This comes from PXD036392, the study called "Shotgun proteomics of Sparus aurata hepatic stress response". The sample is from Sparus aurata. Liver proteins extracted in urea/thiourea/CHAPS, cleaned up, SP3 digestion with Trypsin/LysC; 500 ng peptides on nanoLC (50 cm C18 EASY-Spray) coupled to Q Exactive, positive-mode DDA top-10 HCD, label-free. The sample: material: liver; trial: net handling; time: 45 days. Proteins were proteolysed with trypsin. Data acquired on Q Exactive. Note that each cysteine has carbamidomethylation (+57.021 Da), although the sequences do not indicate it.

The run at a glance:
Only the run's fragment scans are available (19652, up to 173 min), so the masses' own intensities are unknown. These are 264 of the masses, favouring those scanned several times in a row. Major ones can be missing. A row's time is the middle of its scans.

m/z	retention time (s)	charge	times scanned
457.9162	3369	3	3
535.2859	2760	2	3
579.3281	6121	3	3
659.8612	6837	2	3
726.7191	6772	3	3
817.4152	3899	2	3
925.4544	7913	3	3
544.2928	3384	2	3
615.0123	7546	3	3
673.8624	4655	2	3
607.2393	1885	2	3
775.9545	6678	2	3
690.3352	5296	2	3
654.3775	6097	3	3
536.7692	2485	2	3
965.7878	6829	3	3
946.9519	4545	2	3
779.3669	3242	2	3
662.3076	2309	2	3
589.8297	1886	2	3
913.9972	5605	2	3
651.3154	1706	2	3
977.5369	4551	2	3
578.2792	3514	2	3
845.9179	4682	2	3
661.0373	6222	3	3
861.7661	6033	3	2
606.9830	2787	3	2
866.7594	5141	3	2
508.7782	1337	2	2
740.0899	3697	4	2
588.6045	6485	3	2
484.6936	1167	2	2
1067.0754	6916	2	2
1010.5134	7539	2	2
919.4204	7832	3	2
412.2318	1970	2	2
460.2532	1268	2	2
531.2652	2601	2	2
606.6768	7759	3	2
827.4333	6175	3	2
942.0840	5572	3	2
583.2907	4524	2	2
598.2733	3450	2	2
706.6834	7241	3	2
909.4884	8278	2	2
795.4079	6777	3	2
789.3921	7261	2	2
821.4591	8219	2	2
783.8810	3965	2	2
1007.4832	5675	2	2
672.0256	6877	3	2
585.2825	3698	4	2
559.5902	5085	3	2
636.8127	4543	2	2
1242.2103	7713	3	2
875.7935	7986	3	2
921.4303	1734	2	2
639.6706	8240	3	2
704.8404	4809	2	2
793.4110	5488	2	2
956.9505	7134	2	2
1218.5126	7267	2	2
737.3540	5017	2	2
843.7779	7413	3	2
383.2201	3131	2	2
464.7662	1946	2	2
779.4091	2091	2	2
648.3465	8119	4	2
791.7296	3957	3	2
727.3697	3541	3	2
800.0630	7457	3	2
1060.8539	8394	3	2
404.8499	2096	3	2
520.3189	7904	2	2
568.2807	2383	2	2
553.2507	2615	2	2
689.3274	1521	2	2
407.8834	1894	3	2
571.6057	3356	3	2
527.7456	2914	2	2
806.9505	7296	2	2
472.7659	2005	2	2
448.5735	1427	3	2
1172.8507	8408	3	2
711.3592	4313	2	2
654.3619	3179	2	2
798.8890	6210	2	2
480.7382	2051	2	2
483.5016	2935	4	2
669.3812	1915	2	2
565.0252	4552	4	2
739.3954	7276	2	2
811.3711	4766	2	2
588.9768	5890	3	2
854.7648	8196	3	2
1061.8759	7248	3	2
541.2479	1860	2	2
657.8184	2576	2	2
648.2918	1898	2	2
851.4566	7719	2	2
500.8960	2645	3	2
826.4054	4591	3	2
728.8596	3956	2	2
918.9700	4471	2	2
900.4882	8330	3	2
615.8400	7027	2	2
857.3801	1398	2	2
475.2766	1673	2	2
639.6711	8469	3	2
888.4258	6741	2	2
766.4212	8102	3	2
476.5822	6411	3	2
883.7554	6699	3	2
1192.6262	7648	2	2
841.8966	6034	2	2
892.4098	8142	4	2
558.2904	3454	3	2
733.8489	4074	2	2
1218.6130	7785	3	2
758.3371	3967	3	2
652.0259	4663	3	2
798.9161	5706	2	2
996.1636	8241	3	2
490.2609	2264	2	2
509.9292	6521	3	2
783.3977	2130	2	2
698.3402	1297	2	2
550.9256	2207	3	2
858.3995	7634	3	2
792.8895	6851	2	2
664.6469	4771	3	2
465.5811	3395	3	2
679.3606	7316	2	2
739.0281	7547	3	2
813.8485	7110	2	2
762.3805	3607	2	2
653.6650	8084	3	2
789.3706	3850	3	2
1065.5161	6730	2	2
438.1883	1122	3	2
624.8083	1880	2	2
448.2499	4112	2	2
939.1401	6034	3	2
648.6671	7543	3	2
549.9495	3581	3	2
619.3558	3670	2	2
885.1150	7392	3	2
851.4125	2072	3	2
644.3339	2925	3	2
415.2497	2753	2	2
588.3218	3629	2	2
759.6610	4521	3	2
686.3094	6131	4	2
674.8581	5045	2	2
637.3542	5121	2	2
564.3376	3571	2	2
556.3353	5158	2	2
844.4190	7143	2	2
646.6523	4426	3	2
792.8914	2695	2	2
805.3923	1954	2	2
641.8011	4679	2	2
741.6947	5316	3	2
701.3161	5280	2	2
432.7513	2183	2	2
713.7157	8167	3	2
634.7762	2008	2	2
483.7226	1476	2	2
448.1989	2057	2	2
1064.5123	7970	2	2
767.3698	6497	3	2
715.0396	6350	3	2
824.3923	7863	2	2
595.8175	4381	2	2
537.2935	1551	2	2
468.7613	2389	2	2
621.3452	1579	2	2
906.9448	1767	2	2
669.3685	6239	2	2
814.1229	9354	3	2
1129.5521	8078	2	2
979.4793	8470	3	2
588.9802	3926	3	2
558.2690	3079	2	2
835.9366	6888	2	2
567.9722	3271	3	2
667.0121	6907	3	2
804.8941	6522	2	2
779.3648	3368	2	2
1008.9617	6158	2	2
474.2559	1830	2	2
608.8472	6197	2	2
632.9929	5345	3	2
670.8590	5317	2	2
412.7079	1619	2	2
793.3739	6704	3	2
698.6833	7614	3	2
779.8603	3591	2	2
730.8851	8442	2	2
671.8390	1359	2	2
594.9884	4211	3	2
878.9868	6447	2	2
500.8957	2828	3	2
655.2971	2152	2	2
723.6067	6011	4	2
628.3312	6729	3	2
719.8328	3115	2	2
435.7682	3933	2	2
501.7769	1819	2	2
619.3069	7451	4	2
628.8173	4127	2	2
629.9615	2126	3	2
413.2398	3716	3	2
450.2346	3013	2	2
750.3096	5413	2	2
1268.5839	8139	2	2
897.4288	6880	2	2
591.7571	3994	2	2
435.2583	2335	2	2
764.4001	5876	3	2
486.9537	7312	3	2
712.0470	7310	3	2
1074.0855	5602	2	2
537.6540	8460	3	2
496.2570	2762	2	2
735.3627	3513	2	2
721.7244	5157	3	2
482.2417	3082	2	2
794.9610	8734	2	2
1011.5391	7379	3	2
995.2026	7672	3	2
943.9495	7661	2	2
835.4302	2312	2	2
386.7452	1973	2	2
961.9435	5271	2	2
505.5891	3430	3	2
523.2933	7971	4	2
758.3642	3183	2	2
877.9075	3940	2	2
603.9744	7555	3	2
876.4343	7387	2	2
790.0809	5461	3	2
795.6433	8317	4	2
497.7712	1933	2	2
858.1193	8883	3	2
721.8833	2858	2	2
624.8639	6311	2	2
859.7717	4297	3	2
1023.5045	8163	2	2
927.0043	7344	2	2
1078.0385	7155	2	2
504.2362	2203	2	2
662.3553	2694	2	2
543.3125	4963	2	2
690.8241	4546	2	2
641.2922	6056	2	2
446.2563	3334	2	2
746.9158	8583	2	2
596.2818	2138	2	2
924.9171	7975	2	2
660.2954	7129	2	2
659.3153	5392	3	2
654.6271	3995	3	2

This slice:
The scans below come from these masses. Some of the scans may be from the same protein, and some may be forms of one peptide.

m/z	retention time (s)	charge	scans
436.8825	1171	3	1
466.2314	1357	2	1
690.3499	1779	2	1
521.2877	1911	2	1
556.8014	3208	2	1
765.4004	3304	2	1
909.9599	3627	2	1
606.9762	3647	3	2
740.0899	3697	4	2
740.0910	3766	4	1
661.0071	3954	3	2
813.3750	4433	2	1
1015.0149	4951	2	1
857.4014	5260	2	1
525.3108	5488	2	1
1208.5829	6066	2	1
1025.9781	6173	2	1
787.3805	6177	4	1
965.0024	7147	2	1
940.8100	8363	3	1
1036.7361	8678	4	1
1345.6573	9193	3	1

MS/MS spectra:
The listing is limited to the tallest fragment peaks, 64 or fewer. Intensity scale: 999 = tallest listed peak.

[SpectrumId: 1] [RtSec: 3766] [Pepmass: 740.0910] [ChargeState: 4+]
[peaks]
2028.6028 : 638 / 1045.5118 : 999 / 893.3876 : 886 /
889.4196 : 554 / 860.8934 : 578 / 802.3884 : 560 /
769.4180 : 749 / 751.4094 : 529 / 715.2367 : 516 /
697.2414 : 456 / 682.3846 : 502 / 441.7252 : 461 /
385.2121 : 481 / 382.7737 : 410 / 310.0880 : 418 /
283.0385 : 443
Peptide: TGGKPVAASMCIGPEGDM[+15.9949]HGVSPAECAVR (45%); else TGGKPVAASM[+15.9949]CIGPEGDMHGVSPAECAVR (10%); else something unlisted (45%)
Assigned peaks for the leading candidate: 385.2121 is b9(2+), 441.7252 is b10-H2O(2+), 682.3846 is b8, 751.4094 is b9-H2O, 769.4180 is b9, 802.3884 is y7, 889.4196 is y8, 1045.5118 is y10

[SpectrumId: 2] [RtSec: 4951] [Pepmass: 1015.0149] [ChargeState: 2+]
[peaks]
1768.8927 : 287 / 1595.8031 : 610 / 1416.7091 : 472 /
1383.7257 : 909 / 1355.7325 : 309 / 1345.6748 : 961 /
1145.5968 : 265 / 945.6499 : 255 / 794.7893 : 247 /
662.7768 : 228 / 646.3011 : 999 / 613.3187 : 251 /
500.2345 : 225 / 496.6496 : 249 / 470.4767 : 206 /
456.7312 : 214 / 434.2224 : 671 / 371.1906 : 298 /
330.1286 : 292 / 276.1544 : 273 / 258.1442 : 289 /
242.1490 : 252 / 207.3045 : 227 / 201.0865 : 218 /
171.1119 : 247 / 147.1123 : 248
Peptide: AVAEELAPERGFLPDASEK (99%)
Assigned peaks: 147.1123 is y1, 171.1119 is b2, 201.0865 is internal AE, 242.1490 is b3, 258.1442 is y2-H2O, 276.1544 is y2, 330.1286 is internal AEE, 371.1906 is b4, 434.2224 is y4, 500.2345 is b5, 613.3187 is b6, 646.3011 is y6, 1345.6748 is y12, 1355.7325 is a13, 1383.7257 is b13, 1416.7091 is y13, 1595.8031 is b15

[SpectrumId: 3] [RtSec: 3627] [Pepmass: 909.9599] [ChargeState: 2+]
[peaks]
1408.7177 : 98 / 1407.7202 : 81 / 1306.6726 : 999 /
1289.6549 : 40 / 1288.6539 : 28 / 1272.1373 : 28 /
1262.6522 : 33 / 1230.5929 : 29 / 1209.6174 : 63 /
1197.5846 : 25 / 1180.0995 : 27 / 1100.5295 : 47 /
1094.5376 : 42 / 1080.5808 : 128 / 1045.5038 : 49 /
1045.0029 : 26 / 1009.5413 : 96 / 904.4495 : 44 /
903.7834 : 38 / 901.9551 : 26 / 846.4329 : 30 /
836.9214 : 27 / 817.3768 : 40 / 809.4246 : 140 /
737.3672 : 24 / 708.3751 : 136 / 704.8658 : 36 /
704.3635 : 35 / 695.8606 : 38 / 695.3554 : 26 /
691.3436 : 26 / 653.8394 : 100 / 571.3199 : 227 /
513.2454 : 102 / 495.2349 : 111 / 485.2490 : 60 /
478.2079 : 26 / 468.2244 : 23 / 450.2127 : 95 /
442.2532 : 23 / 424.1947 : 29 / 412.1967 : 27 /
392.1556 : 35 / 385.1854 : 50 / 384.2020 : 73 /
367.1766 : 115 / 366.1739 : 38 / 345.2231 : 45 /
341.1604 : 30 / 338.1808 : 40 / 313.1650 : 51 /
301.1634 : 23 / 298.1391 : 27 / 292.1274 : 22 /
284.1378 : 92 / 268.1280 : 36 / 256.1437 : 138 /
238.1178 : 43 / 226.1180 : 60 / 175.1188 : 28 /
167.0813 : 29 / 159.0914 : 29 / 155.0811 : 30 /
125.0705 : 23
Peptide: AGPWTPEATVTHPEAVR (99%)
Assigned peaks: 155.0811 is internal GP, 159.0914 is immonium W, 175.1188 is y1, 226.1180 is b3, 256.1437 is internal PW-CO, 284.1378 is internal PW, 298.1391 is internal PEA, 338.1808 is internal VTH, 341.1604 is internal GPW, 345.2231 is y3, 367.1766 is internal PWT-H2O, 384.2020 is a4, 385.1854 is internal PWT, 412.1967 is b4, 485.2490 is a5, 495.2349 is b5-H2O, 513.2454 is b5, 571.3199 is y5, 653.8394 is y12(2+), 695.3554 is y13-H2O(2+), 695.8606 is y13-H2O(2+)+i, 704.3635 is y13(2+), 704.8658 is y13(2+)+i, 708.3751 is y6, 809.4246 is y7, 836.9214 is y15-H2O(2+), 1009.5413 is y9, 1080.5808 is y10, 1209.6174 is y11, 1230.5929 is b12-H2O, 1288.6539 is y12-H2O, 1289.6549 is y12-NH3, 1306.6726 is y12, 1407.7202 is y13, 1408.7177 is y13+i

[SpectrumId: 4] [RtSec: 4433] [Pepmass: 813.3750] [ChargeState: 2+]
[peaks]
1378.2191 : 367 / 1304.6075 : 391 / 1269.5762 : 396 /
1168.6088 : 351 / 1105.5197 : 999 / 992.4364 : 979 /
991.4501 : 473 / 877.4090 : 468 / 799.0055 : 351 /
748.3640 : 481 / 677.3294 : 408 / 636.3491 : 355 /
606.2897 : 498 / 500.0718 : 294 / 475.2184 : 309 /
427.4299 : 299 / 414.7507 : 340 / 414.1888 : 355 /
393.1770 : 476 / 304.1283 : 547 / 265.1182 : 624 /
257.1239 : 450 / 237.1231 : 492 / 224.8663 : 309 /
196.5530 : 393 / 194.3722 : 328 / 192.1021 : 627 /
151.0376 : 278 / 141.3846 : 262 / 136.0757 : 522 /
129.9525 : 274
Peptide: YTGAQIN[+0.9840]EAACDLAK (98%)
Assigned peaks: 136.0757 is immonium Y, 237.1231 is a2, 257.1239 is internal GAQ, 265.1182 is b2, 304.1283 is b3-H2O, 393.1770 is b4, 606.2897 is y5, 677.3294 is y6, 748.3640 is y7, 877.4090 is y8, 992.4364 is y9, 1105.5197 is y10, 1304.6075 is y12

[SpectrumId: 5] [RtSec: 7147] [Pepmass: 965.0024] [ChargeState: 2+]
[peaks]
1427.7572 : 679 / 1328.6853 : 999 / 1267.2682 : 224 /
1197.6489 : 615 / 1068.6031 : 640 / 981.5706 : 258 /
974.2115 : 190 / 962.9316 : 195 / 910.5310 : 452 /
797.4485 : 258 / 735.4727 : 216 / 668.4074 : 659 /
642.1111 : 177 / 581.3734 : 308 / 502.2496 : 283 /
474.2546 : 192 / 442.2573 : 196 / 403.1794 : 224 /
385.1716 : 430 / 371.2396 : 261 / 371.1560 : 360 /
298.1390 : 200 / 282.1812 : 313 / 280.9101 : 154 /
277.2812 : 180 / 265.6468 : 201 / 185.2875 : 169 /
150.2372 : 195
Peptide: LSDSVVMESALESPIPVR (99%)
Assigned peaks: 298.1390 is b3-H2O, 371.2396 is y3, 385.1716 is b4-H2O, 403.1794 is b4, 474.2546 is a5, 502.2496 is b5, 581.3734 is y5, 668.4074 is y6, 797.4485 is y7, 910.5310 is y8, 981.5706 is y9, 1068.6031 is y10, 1197.6489 is y11, 1328.6853 is y12, 1427.7572 is y13

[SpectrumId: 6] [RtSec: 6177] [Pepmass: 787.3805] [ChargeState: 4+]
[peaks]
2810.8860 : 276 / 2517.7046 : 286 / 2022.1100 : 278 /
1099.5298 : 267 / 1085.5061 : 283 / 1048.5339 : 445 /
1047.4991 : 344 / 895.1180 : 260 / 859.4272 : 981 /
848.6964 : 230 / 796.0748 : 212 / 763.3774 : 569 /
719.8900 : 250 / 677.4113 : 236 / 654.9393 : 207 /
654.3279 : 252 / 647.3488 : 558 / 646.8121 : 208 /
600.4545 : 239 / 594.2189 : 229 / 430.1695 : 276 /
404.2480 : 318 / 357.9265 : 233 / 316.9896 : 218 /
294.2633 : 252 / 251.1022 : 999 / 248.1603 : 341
Peptide: DYWENLKPASGRPQCPSLSTPDGWGVTK (90%)
Assigned peaks: 248.1603 is y2, 251.1022 is a2, 404.2480 is y4, 430.1695 is internal WEN, 594.2189 is b4, 647.3488 is y6, 859.4272 is y8, 1047.4991 is y10, 1085.5061 is b19-NH3(2+), 1099.5298 is y21(2+)

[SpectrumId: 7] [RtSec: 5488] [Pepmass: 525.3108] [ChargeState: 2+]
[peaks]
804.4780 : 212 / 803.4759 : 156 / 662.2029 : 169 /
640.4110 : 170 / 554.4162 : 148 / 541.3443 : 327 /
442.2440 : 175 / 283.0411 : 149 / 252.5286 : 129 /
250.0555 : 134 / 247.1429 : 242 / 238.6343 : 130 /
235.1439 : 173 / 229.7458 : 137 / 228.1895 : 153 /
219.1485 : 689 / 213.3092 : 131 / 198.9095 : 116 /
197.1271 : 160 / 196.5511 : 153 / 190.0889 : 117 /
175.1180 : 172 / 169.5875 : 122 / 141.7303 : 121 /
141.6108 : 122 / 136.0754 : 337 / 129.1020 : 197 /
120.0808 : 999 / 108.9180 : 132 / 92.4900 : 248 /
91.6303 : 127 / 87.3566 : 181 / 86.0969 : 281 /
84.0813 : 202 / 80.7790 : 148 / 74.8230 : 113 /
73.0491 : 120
Peptide: FVYVLVGPR (98%)
Assigned peaks: 86.0969 is immonium L/I, 120.0808 is immonium F, 136.0754 is immonium Y, 175.1180 is y1, 219.1485 is a2, 247.1429 is b2, 541.3443 is y5, 640.4110 is y6, 803.4759 is y7

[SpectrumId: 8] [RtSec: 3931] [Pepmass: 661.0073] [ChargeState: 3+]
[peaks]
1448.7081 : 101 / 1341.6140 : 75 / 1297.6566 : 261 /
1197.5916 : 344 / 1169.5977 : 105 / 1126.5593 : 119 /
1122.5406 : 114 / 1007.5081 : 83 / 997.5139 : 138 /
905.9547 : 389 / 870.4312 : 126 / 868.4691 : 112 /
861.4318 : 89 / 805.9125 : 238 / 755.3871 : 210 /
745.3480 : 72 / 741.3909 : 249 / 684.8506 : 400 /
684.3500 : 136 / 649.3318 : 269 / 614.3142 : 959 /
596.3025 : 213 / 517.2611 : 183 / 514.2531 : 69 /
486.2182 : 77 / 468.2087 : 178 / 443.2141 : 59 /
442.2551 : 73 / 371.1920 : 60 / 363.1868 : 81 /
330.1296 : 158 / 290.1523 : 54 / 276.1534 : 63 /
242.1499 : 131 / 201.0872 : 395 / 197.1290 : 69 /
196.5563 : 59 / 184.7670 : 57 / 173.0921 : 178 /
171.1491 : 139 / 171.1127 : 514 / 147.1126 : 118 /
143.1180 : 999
Peptide: AVAEELAPERGIMPPGSEK (99%)
Assigned peaks: 143.1180 is a2, 147.1126 is y1, 171.1127 is b2, 173.0921 is y3-H2O(2+), 201.0872 is internal AE, 242.1499 is b3, 276.1534 is y2, 330.1296 is internal AEE, 363.1868 is y3, 371.1920 is b4, 443.2141 is internal AEEL, 468.2087 is internal PPGSE, 517.2611 is y5, 596.3025 is y6-H2O, 614.3142 is y6, 649.3318 is y12(2+), 684.3500 is b7, 684.8506 is y13(2+), 741.3909 is y14(2+), 745.3480 is y7, 805.9125 is y15(2+), 861.4318 is y16-H2O(2+), 870.4312 is y16(2+), 905.9547 is y17(2+), 1297.6566 is y12

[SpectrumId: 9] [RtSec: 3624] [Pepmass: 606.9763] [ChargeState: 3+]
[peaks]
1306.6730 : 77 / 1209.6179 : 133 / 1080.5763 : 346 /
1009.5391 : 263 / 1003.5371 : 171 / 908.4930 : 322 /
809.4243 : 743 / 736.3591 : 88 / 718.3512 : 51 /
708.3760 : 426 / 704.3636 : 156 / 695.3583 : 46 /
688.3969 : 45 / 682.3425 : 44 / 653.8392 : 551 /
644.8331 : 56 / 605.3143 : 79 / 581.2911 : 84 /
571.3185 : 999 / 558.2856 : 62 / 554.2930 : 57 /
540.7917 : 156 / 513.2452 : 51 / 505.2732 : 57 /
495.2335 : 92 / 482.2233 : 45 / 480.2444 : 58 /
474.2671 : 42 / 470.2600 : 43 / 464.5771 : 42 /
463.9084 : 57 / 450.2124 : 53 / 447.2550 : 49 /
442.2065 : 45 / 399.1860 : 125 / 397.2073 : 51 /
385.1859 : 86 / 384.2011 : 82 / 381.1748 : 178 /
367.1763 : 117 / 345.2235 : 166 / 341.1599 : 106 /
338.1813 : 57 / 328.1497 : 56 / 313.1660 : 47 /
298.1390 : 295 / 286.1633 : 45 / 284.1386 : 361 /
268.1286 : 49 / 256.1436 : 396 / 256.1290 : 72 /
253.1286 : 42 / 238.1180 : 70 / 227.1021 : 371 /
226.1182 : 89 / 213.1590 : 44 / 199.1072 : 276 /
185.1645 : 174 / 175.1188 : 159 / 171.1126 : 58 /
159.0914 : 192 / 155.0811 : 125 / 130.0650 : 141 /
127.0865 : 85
The same neutral mass as scan 3, at another charge and at about the same time. The peaks in common include that scan's y6, y7, y9, y10, y11, y12, y12(2+) and y13(2+).
Peptide: AGPWTPEATVTHPEAVR (99%)
Assigned peaks: 127.0865 is internal GP-CO, 155.0811 is internal GP, 159.0914 is immonium W, 171.1126 is internal AV, 175.1188 is y1, 199.1072 is internal TP, 226.1182 is b3, 227.1021 is internal PE, 256.1436 is internal PW-CO, 284.1386 is internal PW, 286.1633 is y5(2+), 298.1390 is internal PEA, 328.1497 is internal TPE, 338.1813 is internal VTH, 341.1599 is internal GPW, 345.2235 is y3, 367.1763 is internal PWT-H2O, 385.1859 is internal PWT, 397.2073 is internal PEAV, 399.1860 is internal TPEA, 442.2065 is internal GPWT, 474.2671 is y4, 495.2335 is b5-H2O, 505.2732 is y9(2+), 513.2452 is b5, 540.7917 is y10(2+), 554.2930 is y5-NH3, 571.3185 is y5, 605.3143 is y11(2+), 644.8331 is y12-H2O(2+), 653.8392 is y12(2+), 695.3583 is y13-H2O(2+), 704.3636 is y13(2+), 708.3760 is y6, 809.4243 is y7, 908.4930 is y8, 1009.5391 is y9, 1080.5763 is y10, 1209.6179 is y11, 1306.6730 is y12

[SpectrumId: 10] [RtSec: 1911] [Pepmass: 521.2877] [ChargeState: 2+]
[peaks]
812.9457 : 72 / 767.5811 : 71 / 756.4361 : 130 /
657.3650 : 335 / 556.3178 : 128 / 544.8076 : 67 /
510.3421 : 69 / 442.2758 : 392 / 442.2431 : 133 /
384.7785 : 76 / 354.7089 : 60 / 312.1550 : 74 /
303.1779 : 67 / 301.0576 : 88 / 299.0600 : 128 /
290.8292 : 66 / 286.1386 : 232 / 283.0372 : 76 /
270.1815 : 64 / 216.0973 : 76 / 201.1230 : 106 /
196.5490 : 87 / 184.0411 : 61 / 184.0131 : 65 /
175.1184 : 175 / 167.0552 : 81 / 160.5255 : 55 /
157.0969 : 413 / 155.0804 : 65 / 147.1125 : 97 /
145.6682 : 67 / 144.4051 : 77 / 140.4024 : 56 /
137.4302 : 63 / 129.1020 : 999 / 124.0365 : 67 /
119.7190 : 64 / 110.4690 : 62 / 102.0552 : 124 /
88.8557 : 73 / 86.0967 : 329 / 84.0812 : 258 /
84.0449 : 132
Peptide: GVEVTNPAVR (99%)
Assigned peaks: 84.0449 is immonium E-H2O, 102.0552 is immonium E, 129.1020 is a2, 157.0969 is b2, 175.1184 is y1, 201.1230 is internal VT, 216.0973 is internal TN, 286.1386 is b3, 442.2758 is y4, 556.3178 is y5, 657.3650 is y6, 756.4361 is y7

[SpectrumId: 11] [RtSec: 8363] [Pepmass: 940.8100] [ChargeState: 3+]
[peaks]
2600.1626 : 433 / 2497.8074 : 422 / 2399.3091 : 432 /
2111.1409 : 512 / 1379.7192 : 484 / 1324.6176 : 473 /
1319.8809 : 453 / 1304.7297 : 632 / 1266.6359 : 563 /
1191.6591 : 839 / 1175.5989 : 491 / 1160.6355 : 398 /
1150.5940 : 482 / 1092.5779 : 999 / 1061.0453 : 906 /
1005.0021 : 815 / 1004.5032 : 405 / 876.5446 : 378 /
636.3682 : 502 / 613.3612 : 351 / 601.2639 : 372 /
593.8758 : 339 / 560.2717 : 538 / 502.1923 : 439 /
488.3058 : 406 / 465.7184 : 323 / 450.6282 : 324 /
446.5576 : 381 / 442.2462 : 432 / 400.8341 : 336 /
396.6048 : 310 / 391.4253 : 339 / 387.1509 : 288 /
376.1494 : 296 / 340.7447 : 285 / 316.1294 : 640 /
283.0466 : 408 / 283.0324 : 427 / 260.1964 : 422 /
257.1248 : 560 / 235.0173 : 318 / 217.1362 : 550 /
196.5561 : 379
Peptide: unidentified

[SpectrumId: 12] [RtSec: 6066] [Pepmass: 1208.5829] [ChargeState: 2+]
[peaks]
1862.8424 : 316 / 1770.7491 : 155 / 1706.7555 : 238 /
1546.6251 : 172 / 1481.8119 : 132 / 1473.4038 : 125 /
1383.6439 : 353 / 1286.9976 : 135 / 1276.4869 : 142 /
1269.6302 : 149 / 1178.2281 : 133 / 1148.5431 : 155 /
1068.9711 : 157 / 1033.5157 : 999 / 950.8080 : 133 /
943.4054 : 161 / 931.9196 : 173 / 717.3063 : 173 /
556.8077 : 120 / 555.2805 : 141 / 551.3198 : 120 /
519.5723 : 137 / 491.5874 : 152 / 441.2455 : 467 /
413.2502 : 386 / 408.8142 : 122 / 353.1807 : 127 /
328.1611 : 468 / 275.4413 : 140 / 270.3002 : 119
Peptide: AGAQIIGVNCHFDPMTCVQAVK (90%)
Assigned peaks: 328.1611 is b4, 413.2502 is a5, 441.2455 is b5, 717.3063 is internal PMTCVQ, 931.9196 is y16(2+), 1033.5157 is y9, 1148.5431 is y10, 1383.6439 is b13, 1706.7555 is y14, 1862.8424 is y16

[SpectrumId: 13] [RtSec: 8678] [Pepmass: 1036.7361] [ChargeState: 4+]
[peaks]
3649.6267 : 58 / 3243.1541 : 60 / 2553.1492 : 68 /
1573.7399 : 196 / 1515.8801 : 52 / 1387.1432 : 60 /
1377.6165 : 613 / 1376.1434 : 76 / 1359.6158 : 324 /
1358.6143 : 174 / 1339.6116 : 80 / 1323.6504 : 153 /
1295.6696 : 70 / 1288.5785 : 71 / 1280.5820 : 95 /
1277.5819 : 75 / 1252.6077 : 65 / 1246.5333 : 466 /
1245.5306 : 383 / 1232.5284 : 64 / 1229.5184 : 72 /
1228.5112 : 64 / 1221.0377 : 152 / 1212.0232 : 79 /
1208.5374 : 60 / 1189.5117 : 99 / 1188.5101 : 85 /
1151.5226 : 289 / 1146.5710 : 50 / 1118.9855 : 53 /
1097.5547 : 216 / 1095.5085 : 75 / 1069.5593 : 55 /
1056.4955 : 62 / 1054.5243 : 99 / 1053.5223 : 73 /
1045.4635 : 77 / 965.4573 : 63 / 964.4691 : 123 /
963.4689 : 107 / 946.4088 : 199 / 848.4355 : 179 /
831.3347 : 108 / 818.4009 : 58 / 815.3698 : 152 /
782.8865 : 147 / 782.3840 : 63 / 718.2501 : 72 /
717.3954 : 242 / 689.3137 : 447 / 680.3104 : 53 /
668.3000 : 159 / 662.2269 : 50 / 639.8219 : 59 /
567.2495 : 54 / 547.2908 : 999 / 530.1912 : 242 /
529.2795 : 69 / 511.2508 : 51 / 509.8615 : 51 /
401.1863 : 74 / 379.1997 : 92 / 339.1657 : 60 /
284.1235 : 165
Peptide: APVPRPGYQMPEPDGCSSYFFGLP[+15.9949]VPEGMDMGIPAMTK via the M+1 peak (85%); else something unlisted (15%)
Assigned peaks: 284.1235 is internal PEG, 379.1997 is y3, 401.1863 is internal PAMT, 529.2795 is y5-H2O, 530.1912 is internal PEGMD, 547.2908 is y5, 680.3104 is y13-H2O(2+), 689.3137 is y13(2+), 717.3954 is y7, 848.4355 is y8, 963.4689 is y9, 964.4691 is y9+i, 1045.4635 is b19(2+), 1069.5593 is a10, 1097.5547 is b10, 1118.9855 is b20(2+), 1151.5226 is y11, 1212.0232 is b22-H2O(2+), 1221.0377 is b22(2+), 1277.5819 is b23(2+), 1280.5820 is y12, 1323.6504 is b12, 1359.6158 is y13-H2O, 1377.6165 is y13

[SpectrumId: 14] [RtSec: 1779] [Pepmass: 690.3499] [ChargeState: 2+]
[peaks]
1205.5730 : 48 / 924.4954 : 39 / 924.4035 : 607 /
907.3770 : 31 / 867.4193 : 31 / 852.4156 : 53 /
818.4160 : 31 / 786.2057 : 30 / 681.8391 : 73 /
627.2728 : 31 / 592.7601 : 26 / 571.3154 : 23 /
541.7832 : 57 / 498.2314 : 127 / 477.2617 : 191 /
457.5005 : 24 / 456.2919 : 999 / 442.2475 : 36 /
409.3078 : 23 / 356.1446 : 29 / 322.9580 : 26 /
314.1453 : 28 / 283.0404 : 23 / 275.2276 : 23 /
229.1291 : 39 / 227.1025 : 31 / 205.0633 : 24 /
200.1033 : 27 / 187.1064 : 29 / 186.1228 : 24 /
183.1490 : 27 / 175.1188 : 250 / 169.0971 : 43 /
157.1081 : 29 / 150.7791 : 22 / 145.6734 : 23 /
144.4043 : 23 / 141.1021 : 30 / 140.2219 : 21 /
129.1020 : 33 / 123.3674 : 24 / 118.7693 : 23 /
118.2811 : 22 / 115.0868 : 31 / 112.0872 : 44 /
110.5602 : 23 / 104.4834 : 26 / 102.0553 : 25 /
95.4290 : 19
Peptide: APEEPREDPLAR (99%)
Assigned peaks: 102.0553 is immonium E, 112.0872 is immonium R-NH3, 141.1021 is a2, 157.1081 is y1-H2O, 169.0971 is b2, 175.1188 is y1, 227.1025 is internal PE, 229.1291 is y2-NH3, 356.1446 is internal PEE, 456.2919 is y4, 477.2617 is y8(2+), 498.2314 is internal PRED, 541.7832 is y9(2+), 571.3154 is y5, 681.8391 is parent-NH3(2+), 907.3770 is b8-NH3, 924.4035 is b8, 1205.5730 is b11

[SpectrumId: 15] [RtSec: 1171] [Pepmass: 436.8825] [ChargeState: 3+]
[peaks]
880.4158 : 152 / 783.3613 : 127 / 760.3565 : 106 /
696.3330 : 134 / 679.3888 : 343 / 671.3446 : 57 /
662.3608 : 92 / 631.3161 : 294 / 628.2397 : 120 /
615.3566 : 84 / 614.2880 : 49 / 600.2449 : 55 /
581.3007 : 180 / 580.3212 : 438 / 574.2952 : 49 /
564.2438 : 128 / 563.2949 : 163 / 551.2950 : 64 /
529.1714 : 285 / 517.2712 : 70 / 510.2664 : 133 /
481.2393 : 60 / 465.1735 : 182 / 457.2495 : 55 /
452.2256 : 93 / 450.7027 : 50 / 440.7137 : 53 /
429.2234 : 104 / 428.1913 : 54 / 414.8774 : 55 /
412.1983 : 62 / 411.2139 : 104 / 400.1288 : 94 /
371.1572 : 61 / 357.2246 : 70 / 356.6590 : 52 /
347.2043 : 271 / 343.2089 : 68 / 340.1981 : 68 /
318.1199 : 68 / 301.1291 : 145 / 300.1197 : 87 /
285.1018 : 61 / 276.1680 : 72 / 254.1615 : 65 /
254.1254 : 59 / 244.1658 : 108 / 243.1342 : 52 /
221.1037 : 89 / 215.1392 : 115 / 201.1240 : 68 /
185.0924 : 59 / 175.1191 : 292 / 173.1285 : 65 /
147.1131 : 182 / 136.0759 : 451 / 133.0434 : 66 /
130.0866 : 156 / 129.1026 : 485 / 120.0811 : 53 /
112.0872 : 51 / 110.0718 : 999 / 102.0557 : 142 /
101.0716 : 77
Peptide: KYHPSDAYATR (99%)
Assigned peaks: 110.0718 is immonium H, 112.0872 is immonium R-NH3, 136.0759 is immonium Y, 175.1191 is y1, 276.1680 is y2, 300.1197 is internal PSD, 347.2043 is y3, 371.1572 is internal PSDA, 411.2139 is b3-H2O, 412.1983 is b3-NH3, 429.2234 is b3, 440.7137 is y8(2+), 510.2664 is y4, 563.2949 is y5-H2O, 581.3007 is y5, 696.3330 is y6, 783.3613 is y7, 880.4158 is y8

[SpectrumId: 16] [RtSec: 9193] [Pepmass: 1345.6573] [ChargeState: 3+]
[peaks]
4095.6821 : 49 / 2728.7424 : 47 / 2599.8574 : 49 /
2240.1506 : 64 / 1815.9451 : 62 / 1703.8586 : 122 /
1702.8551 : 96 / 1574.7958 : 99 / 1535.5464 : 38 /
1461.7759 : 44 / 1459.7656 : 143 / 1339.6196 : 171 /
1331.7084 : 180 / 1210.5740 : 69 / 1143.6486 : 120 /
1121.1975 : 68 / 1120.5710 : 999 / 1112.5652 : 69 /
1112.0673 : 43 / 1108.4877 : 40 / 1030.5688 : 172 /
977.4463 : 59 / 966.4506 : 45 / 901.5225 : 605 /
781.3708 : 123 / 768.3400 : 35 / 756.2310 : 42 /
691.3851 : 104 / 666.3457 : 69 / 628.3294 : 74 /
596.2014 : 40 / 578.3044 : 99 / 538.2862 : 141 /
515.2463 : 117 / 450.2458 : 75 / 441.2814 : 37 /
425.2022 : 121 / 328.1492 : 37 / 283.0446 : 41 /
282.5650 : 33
Peptide: DLTNAISDFMDCSIVIPPTEIQDQGMLEPIIQFQR (90%)
Assigned peaks: 328.1492 is internal PTE, 425.2022 is internal PPTE, 450.2458 is y3, 515.2463 is b5, 538.2862 is internal PPTEI, 578.3044 is y4, 628.3294 is b6, 666.3457 is internal PPTEIQ, 691.3851 is y5, 901.5225 is y7, 977.4463 is b9, 1030.5688 is y8, 1108.4877 is b10, 1112.0673 is y19-NH3(2+), 1112.5652 is y19-NH3(2+)+i, 1120.5710 is y19(2+), 1143.6486 is y9, 1331.7084 is y11, 1459.7656 is y12, 1574.7958 is y13, 1702.8551 is y14, 1703.8586 is y14+i, 1815.9451 is y15, 2240.1506 is y19

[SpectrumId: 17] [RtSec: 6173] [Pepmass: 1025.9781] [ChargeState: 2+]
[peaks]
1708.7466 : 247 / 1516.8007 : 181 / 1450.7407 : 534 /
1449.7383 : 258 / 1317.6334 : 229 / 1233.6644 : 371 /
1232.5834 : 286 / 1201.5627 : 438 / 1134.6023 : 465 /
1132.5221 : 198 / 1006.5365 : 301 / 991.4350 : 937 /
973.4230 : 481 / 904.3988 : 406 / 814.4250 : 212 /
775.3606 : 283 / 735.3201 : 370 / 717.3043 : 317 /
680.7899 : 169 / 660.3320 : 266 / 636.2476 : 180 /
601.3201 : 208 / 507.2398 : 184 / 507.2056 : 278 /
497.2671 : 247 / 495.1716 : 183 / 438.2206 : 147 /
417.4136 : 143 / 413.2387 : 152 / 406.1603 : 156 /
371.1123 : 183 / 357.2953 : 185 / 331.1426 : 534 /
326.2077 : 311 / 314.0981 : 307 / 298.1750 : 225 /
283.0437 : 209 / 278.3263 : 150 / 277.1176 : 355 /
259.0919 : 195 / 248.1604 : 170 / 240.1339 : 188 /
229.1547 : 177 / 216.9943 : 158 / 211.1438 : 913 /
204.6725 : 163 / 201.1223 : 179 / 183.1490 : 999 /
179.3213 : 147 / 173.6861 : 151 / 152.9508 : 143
Peptide: VTFEEEPGKDVYDESPLP (90%)
Assigned peaks: 201.1223 is b2, 211.1438 is y2-H2O, 229.1547 is y2, 326.2077 is y3, 413.2387 is y4, 717.3043 is b6-H2O, 735.3201 is b6, 1132.5221 is b10

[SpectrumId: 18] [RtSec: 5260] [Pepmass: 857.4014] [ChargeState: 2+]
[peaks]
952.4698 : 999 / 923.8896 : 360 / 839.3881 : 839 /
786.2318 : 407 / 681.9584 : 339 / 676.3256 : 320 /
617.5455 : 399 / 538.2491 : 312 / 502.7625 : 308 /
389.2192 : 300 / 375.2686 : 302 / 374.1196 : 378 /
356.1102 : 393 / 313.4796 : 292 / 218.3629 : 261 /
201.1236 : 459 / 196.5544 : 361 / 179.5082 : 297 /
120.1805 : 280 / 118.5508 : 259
Peptide: EEDIQFLYNENTAK (90%)
Assigned peaks: 201.1236 is y2-NH3, 356.1102 is b3-H2O, 374.1196 is b3, 389.2192 is internal IQF, 676.3256 is y6, 839.3881 is y7, 952.4698 is y8

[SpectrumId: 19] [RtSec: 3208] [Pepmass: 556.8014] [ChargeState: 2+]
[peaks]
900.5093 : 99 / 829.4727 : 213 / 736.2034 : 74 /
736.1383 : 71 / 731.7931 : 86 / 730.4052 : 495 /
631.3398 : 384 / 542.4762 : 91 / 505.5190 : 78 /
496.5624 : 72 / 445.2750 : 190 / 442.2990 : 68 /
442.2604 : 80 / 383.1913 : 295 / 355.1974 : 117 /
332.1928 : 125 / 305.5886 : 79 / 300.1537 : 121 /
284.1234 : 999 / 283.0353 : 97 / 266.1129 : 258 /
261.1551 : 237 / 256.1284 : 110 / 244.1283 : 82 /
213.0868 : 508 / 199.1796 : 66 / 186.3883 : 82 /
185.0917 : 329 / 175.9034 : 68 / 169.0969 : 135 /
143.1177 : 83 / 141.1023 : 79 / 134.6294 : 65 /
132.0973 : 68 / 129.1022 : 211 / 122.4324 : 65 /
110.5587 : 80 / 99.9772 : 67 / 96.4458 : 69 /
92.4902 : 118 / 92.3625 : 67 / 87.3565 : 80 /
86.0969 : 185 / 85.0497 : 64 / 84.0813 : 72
Peptide: DPAVVGELANK (99%)
Assigned peaks: 84.0813 is immonium K-NH3, 86.0969 is immonium L/I, 129.1022 is y1-H2O, 141.1023 is internal PA-CO, 169.0969 is internal PA, 185.0917 is a2, 213.0868 is b2, 244.1283 is y2-NH3, 256.1284 is a3, 261.1551 is y2, 266.1129 is b3-H2O, 284.1234 is b3, 300.1537 is internal GEL, 332.1928 is y3, 355.1974 is a4, 383.1913 is b4, 445.2750 is y4, 631.3398 is y6, 730.4052 is y7, 829.4727 is y8, 900.5093 is y9

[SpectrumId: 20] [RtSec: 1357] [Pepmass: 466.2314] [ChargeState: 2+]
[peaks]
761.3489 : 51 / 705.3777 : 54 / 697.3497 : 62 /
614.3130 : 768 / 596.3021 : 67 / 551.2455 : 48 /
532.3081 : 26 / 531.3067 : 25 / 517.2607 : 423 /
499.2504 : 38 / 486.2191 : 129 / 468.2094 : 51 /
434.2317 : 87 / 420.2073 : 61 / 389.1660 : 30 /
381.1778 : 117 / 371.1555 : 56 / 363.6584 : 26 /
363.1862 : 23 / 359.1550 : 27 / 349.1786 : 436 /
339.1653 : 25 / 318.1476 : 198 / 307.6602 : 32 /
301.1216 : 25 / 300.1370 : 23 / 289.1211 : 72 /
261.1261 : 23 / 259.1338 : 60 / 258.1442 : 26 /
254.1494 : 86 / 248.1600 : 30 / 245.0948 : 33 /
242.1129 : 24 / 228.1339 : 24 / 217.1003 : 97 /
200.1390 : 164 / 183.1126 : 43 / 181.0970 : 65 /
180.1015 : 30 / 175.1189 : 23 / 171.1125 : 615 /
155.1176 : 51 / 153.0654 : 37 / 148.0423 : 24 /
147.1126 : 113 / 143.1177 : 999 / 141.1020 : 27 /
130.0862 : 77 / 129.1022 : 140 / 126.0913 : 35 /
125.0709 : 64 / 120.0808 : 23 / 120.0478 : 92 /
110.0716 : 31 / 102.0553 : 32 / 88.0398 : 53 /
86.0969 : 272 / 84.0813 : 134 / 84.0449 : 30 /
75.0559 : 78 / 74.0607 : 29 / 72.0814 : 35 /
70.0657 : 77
Compared with scan 8, this peptide measures about 1049.55 Da lighter. Shared peaks include that scan's y1, y3, y5 and y6. Shifted by that mass, divided by the ion's charge: that scan's y17(2+) to 381.1778 (y7(2+) here).
Peptide: GIM[+15.9949]PPGSEK (99%)
Assigned peaks: 70.0657 is immonium P, 84.0449 is immonium E-H2O, 84.0813 is immonium K-NH3, 86.0969 is immonium L/I, 102.0553 is immonium E, 129.1022 is y1-H2O, 130.0862 is y1-NH3, 143.1177 is a2, 147.1126 is y1, 171.1125 is b2, 217.1003 is internal M[+15.9949]P-CO, 242.1129 is internal PGS, 245.0948 is internal M[+15.9949]P, 254.1494 is b3-CH4SO, 258.1442 is y2-H2O, 259.1338 is y5(2+), 261.1261 is internal IM[+15.9949], 300.1370 is b3-H2O, 307.6602 is y6(2+), 318.1476 is b3, 339.1653 is internal PPGS, 349.1786 is y7-CH4SO(2+), 363.1862 is y3, 371.1555 is internal PGSE, 381.1778 is y7(2+), 420.2073 is y4, 434.2317 is parent-CH4SO(2+), 468.2094 is internal PPGSE, 499.2504 is y5-H2O, 517.2607 is y5, 596.3021 is y6-H2O, 614.3130 is y6, 697.3497 is y7-CH4SO, 761.3489 is y7

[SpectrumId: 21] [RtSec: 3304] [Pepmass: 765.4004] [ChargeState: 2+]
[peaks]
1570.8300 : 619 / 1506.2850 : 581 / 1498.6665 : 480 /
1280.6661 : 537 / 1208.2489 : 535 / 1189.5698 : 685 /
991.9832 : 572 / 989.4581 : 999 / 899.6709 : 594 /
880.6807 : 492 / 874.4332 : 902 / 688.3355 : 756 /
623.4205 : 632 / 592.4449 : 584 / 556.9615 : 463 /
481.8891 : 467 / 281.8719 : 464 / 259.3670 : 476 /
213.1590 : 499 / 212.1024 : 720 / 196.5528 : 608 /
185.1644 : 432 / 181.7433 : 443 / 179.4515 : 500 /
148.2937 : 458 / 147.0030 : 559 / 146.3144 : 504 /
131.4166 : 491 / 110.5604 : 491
Peptide: VIQTVDSVVQGGDGR (90%)
Assigned peaks: 185.1644 is a2, 213.1590 is b2, 688.3355 is y7, 874.4332 is y9, 989.4581 is y10, 1189.5698 is y12

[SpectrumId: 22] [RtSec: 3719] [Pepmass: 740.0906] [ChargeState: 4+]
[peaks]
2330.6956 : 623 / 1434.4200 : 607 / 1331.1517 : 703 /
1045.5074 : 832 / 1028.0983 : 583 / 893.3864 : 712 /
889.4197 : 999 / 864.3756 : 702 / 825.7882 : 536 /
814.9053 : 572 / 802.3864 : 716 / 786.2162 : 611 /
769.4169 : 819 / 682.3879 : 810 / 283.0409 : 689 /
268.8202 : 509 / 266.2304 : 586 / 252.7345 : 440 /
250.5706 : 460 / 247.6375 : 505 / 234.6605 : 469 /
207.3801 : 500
Peptide: TGGKPVAASMCIGPEGDM[+15.9949]HGVSPAECAVR (55%); else something unlisted (45%)
Assigned peaks: 682.3879 is b8, 769.4169 is b9, 802.3864 is y7, 864.3756 is y16(2+), 889.4197 is y8, 1045.5074 is y10

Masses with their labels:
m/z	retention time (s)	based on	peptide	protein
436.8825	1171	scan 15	KYHPSDAYATR	SLC4A1
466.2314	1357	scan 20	GIM[+15.9949]PPGSEK	BHMT
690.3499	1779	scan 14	APEEPREDPLAR	SLC4A1
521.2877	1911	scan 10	GVEVTNPAVR	SLC4A1
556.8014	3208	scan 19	DPAVVGELANK	SUCLG2
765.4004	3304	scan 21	VIQTVDSVVQGGDGR	FOXK1
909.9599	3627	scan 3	AGPWTPEATVTHPEAVR	BHMT
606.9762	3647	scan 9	AGPWTPEATVTHPEAVR	BHMT
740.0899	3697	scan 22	TGGKPVAASMCIGPEGDM[+15.9949]HGVSPAECAVR (uncertain)	BHMT, if the peptide is right
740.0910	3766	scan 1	TGGKPVAASMCIGPEGDM[+15.9949]HGVSPAECAVR (only a guess)	BHMT, if the peptide is right
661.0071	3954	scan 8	AVAEELAPERGIMPPGSEK	BHMT
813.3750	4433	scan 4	YTGAQIN[+0.9840]EAACDLAK	BHMT
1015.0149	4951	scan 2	AVAEELAPERGFLPDASEK	a variant or close relative of BHMT
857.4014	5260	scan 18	EEDIQFLYNENTAK	IARS1
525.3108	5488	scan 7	FVYVLVGPR	SLC4A1
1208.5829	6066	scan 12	AGAQIIGVNCHFDPMTCVQAVK	BHMT
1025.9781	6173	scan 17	VTFEEEPGKDVYDESPLP	SLC4A1
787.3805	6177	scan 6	DYWENLKPASGRPQCPSLSTPDGWGVTK	a variant or close relative of BHMT
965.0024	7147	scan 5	LSDSVVMESALESPIPVR	SLC4A1
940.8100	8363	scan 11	unknown	-
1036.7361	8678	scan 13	APVPRPGYQMPEPDGCSSYFFGLP[+15.9949]VPEGMDMGIPAMTK via the M+1 peak	PLA2G12B
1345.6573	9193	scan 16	DLTNAISDFMDCSIVIPPTEIQDQGMLEPIIQFQR	SLC4A1

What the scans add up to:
- Scans 2, 3, 4, 6, 8, 9, 12 and 20: 7 peptides of Betaine homocysteine methyltransferase (BHMT, Q1KMD2) or of its close relatives. Scans 1 and 22 may belong here too.
- Scans 5, 7, 10, 14, 15, 16 and 17: 7 peptides of Anion exchange protein (SLC4A1, A0A671YQ03). These scans cover residues 229-255, 289-323, 348-359, 646-655, 822-832 and 898-915 of its 915 residues.